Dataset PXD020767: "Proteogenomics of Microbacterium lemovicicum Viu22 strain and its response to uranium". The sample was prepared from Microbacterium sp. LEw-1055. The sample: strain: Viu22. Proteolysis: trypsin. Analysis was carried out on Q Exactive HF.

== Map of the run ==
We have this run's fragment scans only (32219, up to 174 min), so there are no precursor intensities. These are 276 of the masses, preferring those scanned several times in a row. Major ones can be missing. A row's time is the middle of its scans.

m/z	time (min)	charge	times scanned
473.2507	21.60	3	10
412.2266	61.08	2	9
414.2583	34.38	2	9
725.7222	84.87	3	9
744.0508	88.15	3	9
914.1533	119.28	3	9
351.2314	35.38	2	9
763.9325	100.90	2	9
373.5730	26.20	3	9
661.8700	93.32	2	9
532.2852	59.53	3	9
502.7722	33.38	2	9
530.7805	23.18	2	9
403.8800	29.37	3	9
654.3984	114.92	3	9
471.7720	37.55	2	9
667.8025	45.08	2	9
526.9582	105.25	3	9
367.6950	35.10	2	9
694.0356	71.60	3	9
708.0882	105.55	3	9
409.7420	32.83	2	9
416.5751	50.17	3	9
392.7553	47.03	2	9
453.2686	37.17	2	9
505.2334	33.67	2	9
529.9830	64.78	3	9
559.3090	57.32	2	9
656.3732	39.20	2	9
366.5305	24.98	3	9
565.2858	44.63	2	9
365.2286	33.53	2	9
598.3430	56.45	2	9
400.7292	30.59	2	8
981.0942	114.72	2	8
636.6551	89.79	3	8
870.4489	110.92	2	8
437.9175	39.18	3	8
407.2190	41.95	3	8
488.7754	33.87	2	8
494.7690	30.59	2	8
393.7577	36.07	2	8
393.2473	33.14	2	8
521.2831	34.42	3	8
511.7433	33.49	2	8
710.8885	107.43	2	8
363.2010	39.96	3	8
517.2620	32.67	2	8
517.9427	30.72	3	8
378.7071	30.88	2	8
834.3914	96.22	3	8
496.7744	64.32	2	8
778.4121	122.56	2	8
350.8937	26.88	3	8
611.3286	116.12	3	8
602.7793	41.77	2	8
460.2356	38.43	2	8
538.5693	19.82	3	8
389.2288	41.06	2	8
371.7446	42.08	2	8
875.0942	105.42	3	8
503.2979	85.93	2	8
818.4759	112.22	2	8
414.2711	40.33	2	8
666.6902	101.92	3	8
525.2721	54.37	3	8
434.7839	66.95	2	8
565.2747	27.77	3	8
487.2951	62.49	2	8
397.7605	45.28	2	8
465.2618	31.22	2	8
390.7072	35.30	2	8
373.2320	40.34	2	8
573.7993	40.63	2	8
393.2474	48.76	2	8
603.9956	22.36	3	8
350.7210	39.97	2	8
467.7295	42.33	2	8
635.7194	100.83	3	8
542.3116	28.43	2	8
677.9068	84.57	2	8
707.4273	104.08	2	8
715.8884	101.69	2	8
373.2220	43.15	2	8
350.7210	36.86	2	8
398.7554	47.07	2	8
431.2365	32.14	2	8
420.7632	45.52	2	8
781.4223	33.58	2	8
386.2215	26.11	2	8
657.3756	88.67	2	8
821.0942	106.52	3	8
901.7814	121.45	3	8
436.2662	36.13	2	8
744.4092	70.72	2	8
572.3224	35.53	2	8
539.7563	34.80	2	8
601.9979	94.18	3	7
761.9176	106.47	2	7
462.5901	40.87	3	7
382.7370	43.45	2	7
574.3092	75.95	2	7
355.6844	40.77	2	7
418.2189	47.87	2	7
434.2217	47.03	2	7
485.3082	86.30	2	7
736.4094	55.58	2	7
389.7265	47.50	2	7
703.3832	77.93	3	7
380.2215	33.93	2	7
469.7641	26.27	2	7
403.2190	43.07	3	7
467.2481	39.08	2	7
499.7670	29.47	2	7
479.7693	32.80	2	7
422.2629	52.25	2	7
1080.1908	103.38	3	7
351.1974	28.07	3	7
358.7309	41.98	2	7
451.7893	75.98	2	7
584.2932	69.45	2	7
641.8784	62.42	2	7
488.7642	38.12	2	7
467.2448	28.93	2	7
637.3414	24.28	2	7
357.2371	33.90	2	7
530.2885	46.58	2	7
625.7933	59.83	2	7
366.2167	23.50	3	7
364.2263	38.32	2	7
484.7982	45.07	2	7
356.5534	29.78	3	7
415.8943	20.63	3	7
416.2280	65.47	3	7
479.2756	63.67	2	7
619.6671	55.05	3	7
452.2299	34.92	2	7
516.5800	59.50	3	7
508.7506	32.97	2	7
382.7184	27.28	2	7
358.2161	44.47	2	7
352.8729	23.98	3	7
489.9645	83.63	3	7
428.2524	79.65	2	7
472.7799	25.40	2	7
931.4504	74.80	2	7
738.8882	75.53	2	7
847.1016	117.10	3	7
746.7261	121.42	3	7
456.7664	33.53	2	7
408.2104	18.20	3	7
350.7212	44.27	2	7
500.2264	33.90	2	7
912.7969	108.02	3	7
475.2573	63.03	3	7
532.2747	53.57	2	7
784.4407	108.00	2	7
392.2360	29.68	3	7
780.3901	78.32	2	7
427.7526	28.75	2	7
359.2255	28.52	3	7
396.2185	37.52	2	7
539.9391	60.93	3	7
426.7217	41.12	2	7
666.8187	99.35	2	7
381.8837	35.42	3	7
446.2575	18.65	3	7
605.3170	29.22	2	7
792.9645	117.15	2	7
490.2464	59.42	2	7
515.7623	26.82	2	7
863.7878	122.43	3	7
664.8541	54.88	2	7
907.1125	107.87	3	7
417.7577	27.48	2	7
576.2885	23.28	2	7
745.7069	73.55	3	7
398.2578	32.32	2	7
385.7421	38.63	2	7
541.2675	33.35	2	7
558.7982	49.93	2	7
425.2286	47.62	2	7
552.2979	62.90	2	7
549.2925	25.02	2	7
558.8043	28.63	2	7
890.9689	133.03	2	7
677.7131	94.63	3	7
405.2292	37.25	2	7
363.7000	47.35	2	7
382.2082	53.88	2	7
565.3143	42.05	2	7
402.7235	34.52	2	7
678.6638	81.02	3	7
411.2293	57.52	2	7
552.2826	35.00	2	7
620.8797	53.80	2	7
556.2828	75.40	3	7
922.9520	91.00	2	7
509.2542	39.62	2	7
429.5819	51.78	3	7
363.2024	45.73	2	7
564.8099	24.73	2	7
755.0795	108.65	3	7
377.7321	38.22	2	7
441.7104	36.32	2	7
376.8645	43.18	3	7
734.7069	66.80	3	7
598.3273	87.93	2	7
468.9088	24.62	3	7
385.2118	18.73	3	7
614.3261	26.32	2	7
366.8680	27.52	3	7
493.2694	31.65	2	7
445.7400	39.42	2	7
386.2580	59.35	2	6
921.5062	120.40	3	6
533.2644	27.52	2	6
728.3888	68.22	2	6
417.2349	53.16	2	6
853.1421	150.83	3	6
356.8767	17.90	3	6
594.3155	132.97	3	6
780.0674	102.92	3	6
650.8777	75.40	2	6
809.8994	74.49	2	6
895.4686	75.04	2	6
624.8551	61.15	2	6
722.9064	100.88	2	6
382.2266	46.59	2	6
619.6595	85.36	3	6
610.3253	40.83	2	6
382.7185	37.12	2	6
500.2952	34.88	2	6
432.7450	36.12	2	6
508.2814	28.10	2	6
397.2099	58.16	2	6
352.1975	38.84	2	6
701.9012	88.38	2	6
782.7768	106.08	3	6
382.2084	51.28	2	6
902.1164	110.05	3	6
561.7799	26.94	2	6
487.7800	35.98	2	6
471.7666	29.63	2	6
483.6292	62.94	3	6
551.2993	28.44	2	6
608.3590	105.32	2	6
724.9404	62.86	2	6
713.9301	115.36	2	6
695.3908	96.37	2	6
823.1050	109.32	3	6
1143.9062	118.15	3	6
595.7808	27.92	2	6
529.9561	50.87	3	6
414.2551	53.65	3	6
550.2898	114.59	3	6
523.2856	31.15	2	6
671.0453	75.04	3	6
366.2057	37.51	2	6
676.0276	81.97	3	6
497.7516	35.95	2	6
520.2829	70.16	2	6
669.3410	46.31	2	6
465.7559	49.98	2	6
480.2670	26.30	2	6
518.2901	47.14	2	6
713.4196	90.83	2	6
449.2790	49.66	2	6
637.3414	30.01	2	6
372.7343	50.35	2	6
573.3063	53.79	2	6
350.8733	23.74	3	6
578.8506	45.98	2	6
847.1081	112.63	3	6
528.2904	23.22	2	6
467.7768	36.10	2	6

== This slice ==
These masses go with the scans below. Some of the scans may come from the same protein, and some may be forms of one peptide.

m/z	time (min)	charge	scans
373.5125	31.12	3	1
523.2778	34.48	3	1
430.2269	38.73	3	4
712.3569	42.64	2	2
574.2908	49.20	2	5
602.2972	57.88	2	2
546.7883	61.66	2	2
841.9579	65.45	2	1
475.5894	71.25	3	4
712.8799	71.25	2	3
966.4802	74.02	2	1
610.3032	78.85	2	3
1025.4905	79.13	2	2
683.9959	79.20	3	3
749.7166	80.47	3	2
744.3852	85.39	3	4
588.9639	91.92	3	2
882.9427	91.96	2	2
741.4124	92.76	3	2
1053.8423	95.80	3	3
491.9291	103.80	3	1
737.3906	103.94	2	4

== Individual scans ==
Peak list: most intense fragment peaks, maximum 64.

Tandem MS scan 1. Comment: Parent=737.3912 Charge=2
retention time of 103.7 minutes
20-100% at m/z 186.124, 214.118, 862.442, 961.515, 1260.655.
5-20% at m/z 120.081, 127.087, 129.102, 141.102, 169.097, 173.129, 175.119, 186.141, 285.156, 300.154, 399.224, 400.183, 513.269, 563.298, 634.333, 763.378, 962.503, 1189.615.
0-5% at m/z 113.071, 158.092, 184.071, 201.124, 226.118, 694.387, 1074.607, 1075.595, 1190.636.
Call: NVADLVVEAGLMSR (99%)
Protein: Aspartate ammonia-lyase (aspA, A0A147EXX7, Microbacterium testaceum)
Ions assigned:
158.09 y1-NH3
175.12 y1
186.12 a2
214.12 b2
285.16 b3
300.15 ADL internal
399.22 VADL internal
400.18 b4
513.27 b5
563.30 y5
634.33 y6
763.38 y7
862.44 y8
961.52 y9
1074.61 y10
1189.62 y11
1260.66 y12

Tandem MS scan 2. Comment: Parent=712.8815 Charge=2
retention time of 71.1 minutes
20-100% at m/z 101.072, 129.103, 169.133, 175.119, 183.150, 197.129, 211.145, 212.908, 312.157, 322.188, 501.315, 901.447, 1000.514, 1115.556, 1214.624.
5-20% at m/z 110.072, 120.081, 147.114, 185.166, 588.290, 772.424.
Call: IPVDVELAHEFR (99%)
Ions assigned:
110.07 imm(H)
120.08 imm(F)
169.13 PV-CO internal
175.12 y1
183.15 a2
197.13 PV internal
211.15 b2
312.16 PVD internal
322.19 y2
588.29 y4
772.42 y6
901.45 y7
1000.51 y8
1115.56 y9
1214.62 y10

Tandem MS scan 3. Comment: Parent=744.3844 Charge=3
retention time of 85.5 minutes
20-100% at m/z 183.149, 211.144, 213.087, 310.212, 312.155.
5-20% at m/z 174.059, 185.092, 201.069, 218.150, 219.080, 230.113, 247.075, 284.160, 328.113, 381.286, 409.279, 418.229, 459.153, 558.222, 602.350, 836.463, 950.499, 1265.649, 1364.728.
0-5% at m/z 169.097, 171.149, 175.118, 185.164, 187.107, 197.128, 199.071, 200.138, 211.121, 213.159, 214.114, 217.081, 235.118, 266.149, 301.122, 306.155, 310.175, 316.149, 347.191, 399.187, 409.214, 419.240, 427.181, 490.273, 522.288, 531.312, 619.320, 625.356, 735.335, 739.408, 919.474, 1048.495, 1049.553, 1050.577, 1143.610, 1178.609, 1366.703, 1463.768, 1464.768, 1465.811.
Call: MDPDVPLVVSEVNPHAIAEAK (99%)
Ions assigned:
200.14 y2-H2O
218.15 y2
219.08 a2
247.08 b2
306.16 PHA internal
310.21 VPL internal
312.16 PDV internal
316.15 VSE internal
328.11 DPD internal
347.19 y3
409.28 VPLV internal
418.23 y4
419.24 PHAI internal
427.18 DPDV internal
459.15 b4
490.27 PHAIA internal
522.29 PDVPL internal
531.31 y5
558.22 b5
602.35 y6
619.32 PHAIAE internal
625.36 PLVVSE internal
739.41 y7
836.46 y8
950.50 y9
1178.61 y11
1265.65 y12
1364.73 y13
1463.77 y14

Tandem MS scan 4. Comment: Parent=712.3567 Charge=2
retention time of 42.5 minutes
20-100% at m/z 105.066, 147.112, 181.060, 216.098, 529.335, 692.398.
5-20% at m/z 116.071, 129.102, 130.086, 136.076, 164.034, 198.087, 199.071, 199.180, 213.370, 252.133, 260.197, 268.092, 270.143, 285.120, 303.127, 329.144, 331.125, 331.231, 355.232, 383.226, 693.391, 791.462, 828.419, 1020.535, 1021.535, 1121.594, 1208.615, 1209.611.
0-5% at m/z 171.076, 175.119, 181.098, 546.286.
Call: SQSTNDVYPTAIK (99%)
Protein: Aspartate ammonia-lyase (aspA, A0A147EXX7, Microbacterium testaceum)
Ions assigned:
129.10 y1-H2O
130.09 y1-NH3
136.08 imm(Y)
147.11 y1
198.09 b2-H2O
199.07 b2-NH3
216.10 b2
252.13 PTA-H2O internal
260.20 y2
270.14 PTA internal
285.12 b3-H2O
303.13 b3
329.14 NDV internal
331.13 TND internal
331.23 y3
383.23 PTAI internal
529.34 y5
692.40 y6
791.46 y7
1020.54 y9
1021.54 y9 iso1
1121.59 y10
1208.62 y11
1209.61 y11 iso1

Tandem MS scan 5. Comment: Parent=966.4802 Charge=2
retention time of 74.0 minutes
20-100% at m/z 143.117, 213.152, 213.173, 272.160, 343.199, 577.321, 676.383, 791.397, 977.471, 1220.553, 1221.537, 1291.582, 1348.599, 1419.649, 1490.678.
Call: AVTGLAAGAGADADDVAMVTR (99%)
Ions assigned:
143.12 a2
272.16 b3
343.20 TGLA internal
577.32 y5
676.38 y6
791.40 y7
977.47 y9
1220.55 y12
1291.58 y13
1348.60 y14
1419.65 y15
1490.68 y16

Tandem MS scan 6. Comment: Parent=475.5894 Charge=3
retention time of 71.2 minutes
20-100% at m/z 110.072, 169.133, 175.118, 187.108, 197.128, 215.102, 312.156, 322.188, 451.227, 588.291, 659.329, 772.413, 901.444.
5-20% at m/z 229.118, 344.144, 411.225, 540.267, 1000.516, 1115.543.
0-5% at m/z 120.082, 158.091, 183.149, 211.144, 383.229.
Same neutral mass as scan 2, in a different charge state and at about the same time. Recurring here: that scan's b2, y1, y2, y4, y6, y7, y8 and y9.
Call: IPVDVELAHEFR (95%)
Ions assigned:
110.07 imm(H)
120.08 imm(F)
158.09 y1-NH3
169.13 PV-CO internal
175.12 y1
183.15 a2
187.11 VD-CO internal
197.13 PV internal
211.14 b2
215.10 VD internal
229.12 VE internal
312.16 PVD internal
322.19 y2
344.14 DVE internal
411.23 PVDV internal
451.23 y3
540.27 PVDVE internal
588.29 y4
659.33 y5
772.41 y6
901.44 y7
1000.52 y8
1115.54 y9

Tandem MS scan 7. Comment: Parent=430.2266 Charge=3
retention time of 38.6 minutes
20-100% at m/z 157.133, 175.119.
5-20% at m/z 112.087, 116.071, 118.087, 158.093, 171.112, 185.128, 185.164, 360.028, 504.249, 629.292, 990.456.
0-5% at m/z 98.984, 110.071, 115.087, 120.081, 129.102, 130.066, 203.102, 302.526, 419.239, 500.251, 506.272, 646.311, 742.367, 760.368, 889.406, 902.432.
Call: AIPTEDRSPFR (99%)
Ions assigned:
112.09 imm(R-NH3)
120.08 imm(F)
157.13 a2
158.09 y1-NH3
175.12 y1
185.13 b2
419.24 y3
504.25 y8(2+)
506.27 y4
760.37 y6-NH3
990.46 y8-NH3

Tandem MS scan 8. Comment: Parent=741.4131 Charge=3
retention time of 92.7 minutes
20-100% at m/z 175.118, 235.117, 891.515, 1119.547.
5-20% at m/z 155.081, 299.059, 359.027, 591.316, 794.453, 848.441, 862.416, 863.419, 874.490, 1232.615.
Call: TGVPHVWAVGDIVPGLQLAHR (90%)
Ions assigned:
155.08 PG internal
175.12 y1
235.12 PH internal
591.32 b6
794.45 y7
848.44 b8
874.49 y8-NH3
891.52 y8
1119.55 b11
1232.62 b12

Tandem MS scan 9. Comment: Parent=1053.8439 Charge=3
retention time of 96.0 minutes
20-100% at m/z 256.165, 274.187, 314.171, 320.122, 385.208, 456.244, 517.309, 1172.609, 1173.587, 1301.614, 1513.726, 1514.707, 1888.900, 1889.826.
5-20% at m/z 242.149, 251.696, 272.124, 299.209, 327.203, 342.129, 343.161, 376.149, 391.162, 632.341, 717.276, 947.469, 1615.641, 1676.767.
Call: AAIAELQAAGFDIPDYPDEPQSVEDKDVR (90%)
Ions assigned:
242.15 LQ internal
256.17 b3
274.19 y2
299.21 a4
314.17 IAE internal
320.12 GFD internal
327.20 b4
342.13 PDE internal
376.15 PDY internal
385.21 AIAE internal
391.16 AGFD internal
456.24 b5
517.31 y4
632.34 y5
717.28 PDYPDE internal
947.47 y8
1172.61 y10
1301.61 y11
1513.73 y13
1676.77 y14

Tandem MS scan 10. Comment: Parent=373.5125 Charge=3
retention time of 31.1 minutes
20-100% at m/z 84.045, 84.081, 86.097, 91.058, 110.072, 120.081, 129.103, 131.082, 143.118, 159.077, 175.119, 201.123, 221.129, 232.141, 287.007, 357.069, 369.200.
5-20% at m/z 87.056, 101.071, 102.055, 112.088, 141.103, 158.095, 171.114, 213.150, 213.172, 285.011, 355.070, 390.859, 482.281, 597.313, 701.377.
Call: TFSADDLHGR (99%)
Ions assigned:
86.10 imm(L/I)
110.07 imm(H)
112.09 imm(R-NH3)
120.08 imm(F)
131.08 SA-CO internal
158.10 y1-NH3
159.08 SA internal
175.12 y1
221.13 a2
232.14 y2
369.20 y3
482.28 y4
597.31 y5

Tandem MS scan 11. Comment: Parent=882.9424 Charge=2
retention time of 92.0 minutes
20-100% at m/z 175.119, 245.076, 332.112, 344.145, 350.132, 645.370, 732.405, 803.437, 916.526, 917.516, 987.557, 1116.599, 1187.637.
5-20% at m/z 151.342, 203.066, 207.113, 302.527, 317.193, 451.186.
Call: FSDEVAEALASGAVTAAR (99%)
Ions assigned:
175.12 y1
203.07 SD internal
207.11 a2
245.08 DE internal
317.19 y3
344.15 DEV internal
350.13 b3
645.37 y7
732.41 y8
803.44 y9
916.53 y10
987.56 y11
1116.60 y12
1187.64 y13

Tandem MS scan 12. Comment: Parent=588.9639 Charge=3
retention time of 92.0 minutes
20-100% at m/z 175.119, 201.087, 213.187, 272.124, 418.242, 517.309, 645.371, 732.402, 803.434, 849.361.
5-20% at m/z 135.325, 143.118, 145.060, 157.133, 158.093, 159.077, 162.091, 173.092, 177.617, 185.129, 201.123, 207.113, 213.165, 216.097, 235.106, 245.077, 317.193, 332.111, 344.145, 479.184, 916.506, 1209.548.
Same neutral mass as scan 11, in a different charge state and at about the same time. Shared peaks include scan 11's y1, y3, y7, y8, y9 and y10.
Call: FSDEVAEALASGAVTAAR (99%)
Ions assigned:
145.06 SG internal
157.13 AL-CO internal
158.09 y1-NH3
159.08 AS internal
173.09 TA internal
175.12 y1
185.13 AL internal
201.09 AE internal
201.12 VT internal
207.11 a2
216.10 ASG internal
235.11 b2
245.08 DE internal
272.12 AEA internal
317.19 y3
332.11 SDE internal
344.15 DEV internal
418.24 y4
479.18 b4
517.31 y5
645.37 y7
732.40 y8
803.43 y9
849.36 b8
916.51 y10

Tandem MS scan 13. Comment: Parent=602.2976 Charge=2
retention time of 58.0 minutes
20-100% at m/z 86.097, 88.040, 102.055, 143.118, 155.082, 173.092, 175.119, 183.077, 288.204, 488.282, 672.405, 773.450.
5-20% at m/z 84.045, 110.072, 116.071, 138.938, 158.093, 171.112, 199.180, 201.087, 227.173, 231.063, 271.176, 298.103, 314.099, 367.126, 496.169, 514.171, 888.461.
Call: EADDTALAELR (99%)
Ions assigned:
84.05 imm(E-H2O)
86.10 imm(L/I)
88.04 imm(D)
102.06 a1
158.09 y1-NH3
173.09 a2
175.12 y1
183.08 b2-H2O
201.09 b2
231.06 DD internal
271.18 y2-NH3
288.20 y2
298.10 b3-H2O
488.28 y4
672.41 y6
773.45 y7

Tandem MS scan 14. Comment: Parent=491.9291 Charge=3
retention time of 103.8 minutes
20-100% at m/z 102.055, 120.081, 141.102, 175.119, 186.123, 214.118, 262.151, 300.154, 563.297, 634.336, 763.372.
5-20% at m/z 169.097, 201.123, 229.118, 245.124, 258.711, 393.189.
Same neutral mass as scan 1, in a different charge state and at about the same time. Shared peaks include that scan's b2, y1, y5, y6 and y7.
Call: NVADLVVEAGLMSR (99%)
Protein: Aspartate ammonia-lyase (aspA, A0A147EXX7, Microbacterium testaceum)
Ions assigned:
102.06 imm(E)
175.12 y1
186.12 a2
201.12 DL-CO internal
214.12 b2
229.12 DL internal
245.12 y2-NH3
262.15 y2
300.15 ADL internal
393.19 y3
563.30 y5
634.34 y6
763.37 y7

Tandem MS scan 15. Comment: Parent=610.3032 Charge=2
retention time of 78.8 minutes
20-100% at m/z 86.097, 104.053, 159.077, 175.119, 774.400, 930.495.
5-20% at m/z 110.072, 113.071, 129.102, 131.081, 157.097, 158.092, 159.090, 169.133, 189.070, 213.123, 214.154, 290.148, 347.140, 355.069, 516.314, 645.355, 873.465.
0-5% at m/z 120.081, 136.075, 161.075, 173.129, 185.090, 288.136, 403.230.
Call: TGMGVEELLDR (99%)
Ions assigned:
86.10 imm(L/I)
104.05 imm(M)
129.10 GV-CO internal
131.08 a2
157.10 GV internal
158.09 y1-NH3
159.08 b2
161.08 GM-CO internal
175.12 y1
189.07 GM internal
288.14 MGV internal
290.15 y2
347.14 b4
403.23 y3
516.31 y4
645.36 y5
774.40 y6
873.47 y7
930.50 y8

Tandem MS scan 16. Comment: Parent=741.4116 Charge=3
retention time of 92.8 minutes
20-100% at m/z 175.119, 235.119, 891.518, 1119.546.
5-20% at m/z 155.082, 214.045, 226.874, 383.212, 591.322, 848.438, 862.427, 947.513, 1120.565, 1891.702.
Same precursor as scan 8 and at about the same time. Shared peaks include scan 8's b6, b8, b11, y1 and y8.
Call: TGVPHVWAVGDIVPGLQLAHR (90%)
Ions assigned:
155.08 PG internal
175.12 y1
235.12 PH internal
383.21 y3
591.32 b6
848.44 b8
891.52 y8
947.51 b9
1119.55 b11

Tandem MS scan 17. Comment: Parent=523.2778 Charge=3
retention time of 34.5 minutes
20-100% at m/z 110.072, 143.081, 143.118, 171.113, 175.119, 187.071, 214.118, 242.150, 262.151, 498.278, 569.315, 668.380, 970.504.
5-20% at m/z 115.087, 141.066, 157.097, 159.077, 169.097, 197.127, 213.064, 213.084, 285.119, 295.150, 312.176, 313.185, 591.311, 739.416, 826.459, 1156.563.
Call: VAAAVGEGSSAVASVHR (99%)
Ions assigned:
110.07 imm(H)
115.09 AA-CO internal
141.07 SA-H2O internal
143.08 AA internal
143.12 a2
157.10 VG internal
159.08 SA internal
171.11 b2
175.12 y1
187.07 GE internal
214.12 AAA internal
242.15 b3
295.15 y2-NH3
312.18 y2
313.19 b4
498.28 y4
569.32 y5
668.38 y6
739.42 y7
826.46 y8
970.50 y10
1156.56 y12

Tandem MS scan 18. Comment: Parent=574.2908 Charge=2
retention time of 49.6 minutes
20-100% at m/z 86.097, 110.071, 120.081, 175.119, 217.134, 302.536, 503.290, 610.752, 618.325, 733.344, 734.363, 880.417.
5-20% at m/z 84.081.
Call: VAPFDDTQVR (99%)
Ions assigned:
120.08 imm(F)
175.12 y1
503.29 y4
618.33 y5
733.34 y6
880.42 y7

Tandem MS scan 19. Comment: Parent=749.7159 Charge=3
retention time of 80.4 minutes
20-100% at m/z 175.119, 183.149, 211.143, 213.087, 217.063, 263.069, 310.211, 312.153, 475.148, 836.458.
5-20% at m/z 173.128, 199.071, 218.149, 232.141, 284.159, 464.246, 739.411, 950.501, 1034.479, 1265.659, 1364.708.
Against scan 3, the neutral mass is about 15.99 Da heavier. Recurring here: scan 3's y2, y7, y8, y9, y12 and y13. Moved by the same mass: scan 3's b2 to 263.07, b4 to 475.15.
Call: M(+15.99)DPDVPLVVSEVNPHAIAEAK (90%)
Ions assigned:
199.07 b2-CH4SO
218.15 y2
263.07 b2
310.21 VPL internal
312.15 PDV internal
475.15 b4
739.41 y7
836.46 y8
950.50 y9
1265.66 y12
1364.71 y13

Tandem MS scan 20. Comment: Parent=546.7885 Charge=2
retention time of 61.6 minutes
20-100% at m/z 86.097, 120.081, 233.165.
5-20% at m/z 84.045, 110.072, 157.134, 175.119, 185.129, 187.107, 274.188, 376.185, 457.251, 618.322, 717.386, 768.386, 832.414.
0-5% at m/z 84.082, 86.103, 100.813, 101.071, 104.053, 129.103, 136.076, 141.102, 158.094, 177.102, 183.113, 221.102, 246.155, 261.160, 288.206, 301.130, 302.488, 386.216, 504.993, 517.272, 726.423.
Call: LFDVTGGEVR (99%)
Ions assigned:
84.05 imm(E-H2O)
86.10 imm(L/I)
120.08 imm(F)
158.09 y1-NH3
175.12 y1
233.17 a2
261.16 b2
274.19 y2
376.19 b3
457.25 b4-H2O
517.27 y5
618.32 y6
717.39 y7
832.41 y8

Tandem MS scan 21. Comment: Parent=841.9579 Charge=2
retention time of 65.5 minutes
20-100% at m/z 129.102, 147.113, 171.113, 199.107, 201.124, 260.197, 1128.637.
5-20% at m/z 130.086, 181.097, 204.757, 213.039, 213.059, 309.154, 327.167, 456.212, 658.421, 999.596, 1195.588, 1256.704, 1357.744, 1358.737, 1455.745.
Call: DLPTQENNIRLELK (99%)
Ions assigned:
129.10 y1-H2O
130.09 y1-NH3
147.11 y1
171.11 PT-CO internal
181.10 PT-H2O internal
199.11 PT internal
201.12 a2
260.20 y2
309.15 PTQ-H2O internal
327.17 PTQ internal
456.21 PTQE internal
658.42 y5
999.60 y8
1128.64 y9
1256.70 y10
1357.74 y11
1358.74 y11 iso1

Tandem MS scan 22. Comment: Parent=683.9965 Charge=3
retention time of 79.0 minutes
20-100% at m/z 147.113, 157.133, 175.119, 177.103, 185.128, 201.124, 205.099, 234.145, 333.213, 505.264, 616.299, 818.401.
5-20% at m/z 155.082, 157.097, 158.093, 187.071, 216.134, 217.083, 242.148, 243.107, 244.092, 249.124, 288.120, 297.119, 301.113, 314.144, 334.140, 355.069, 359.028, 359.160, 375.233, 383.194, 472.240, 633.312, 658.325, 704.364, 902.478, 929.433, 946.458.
Call: ALTDAGFEADIQNAQGDVSK (99%)
Ions assigned:
147.11 y1
157.13 a2
177.10 GF-CO internal
185.13 b2
187.07 DA internal
205.10 GF internal
216.13 y2-H2O
217.08 TD internal
234.15 y2
242.15 IQ internal
243.11 QN internal
244.09 DAG internal
288.12 TDA internal
301.11 QGD internal
314.14 QNA internal
333.21 y3
334.14 GFE internal
383.19 b4-H2O
472.24 b5
505.26 y5
616.30 y6-NH3
658.33 b7-H2O
704.36 y7
818.40 y8
929.43 y9-NH3
946.46 y9

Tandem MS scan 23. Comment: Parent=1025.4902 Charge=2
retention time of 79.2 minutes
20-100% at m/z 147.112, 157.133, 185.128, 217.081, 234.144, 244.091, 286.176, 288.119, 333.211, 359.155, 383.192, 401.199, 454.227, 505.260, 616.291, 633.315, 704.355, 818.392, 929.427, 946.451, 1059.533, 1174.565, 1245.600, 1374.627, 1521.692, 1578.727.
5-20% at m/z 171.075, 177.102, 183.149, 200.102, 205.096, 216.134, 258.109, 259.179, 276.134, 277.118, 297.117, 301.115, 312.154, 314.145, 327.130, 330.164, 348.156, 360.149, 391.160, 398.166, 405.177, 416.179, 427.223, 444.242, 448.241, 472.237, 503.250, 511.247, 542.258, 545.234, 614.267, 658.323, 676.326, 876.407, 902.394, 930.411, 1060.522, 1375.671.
Same neutral mass as scan 22, in a different charge state and at about the same time. Recurring here: scan 22's b5, y1, y2, y3, y5, y7, y8 and y9.
Call: ALTDAGFEADIQNAQGDVSK (99%)
Ions assigned:
147.11 y1
157.13 a2
177.10 GF-CO internal
185.13 b2
200.10 AQ internal
205.10 GF internal
216.13 y2-H2O
217.08 TD internal
234.14 y2
244.09 DAG internal
276.13 AGF internal
277.12 FE internal
286.18 b3
288.12 TDA internal
301.12 QGD internal
312.15 LTD-H2O internal
314.15 QNA internal
330.16 LTD internal
333.21 y3
348.16 FEA internal
359.16 GDVS internal
383.19 b4-H2O
391.16 DAGF internal
401.20 b4
405.18 AGFE internal
444.24 a5
448.24 y4
454.23 b5-H2O
472.24 b5
505.26 y5
511.25 b6-H2O
616.29 y6-NH3
633.32 y6
658.32 b7-H2O
676.33 b7
704.36 y7
818.39 y8
876.41 b9
929.43 y9-NH3
946.45 y9
1059.53 y10
1174.57 y11
1245.60 y12
1374.63 y13
1521.69 y14
1578.73 y15

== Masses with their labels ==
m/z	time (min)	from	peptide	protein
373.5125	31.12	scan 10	TFSADDLHGR	-
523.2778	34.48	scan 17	VAAAVGEGSSAVASVHR	-
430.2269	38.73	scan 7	AIPTEDRSPFR	-
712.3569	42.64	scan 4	SQSTNDVYPTAIK	aspA
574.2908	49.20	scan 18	VAPFDDTQVR	-
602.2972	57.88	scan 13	EADDTALAELR	-
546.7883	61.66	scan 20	LFDVTGGEVR	-
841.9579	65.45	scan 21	DLPTQENNIRLELK	-
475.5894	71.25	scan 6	IPVDVELAHEFR	-
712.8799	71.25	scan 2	IPVDVELAHEFR	-
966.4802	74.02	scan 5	AVTGLAAGAGADADDVAMVTR	-
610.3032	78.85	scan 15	TGMGVEELLDR	-
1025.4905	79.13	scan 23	ALTDAGFEADIQNAQGDVSK	-
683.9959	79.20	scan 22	ALTDAGFEADIQNAQGDVSK	-
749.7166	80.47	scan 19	M(+15.99)DPDVPLVVSEVNPHAIAEAK	-
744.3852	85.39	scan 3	MDPDVPLVVSEVNPHAIAEAK	-
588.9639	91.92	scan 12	FSDEVAEALASGAVTAAR	-
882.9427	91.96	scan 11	FSDEVAEALASGAVTAAR	-
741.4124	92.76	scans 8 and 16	TGVPHVWAVGDIVPGLQLAHR	-
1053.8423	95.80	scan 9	AAIAELQAAGFDIPDYPDEPQSVEDKDVR	-
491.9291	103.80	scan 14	NVADLVVEAGLMSR	aspA
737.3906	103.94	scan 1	NVADLVVEAGLMSR	aspA

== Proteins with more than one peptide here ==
- Scans 1, 4 and 14: 2 peptides of Aspartate ammonia-lyase (aspA, A0A147EXX7, Microbacterium testaceum). These scans cover residues 144-156 and 440-453 of its 487 residues.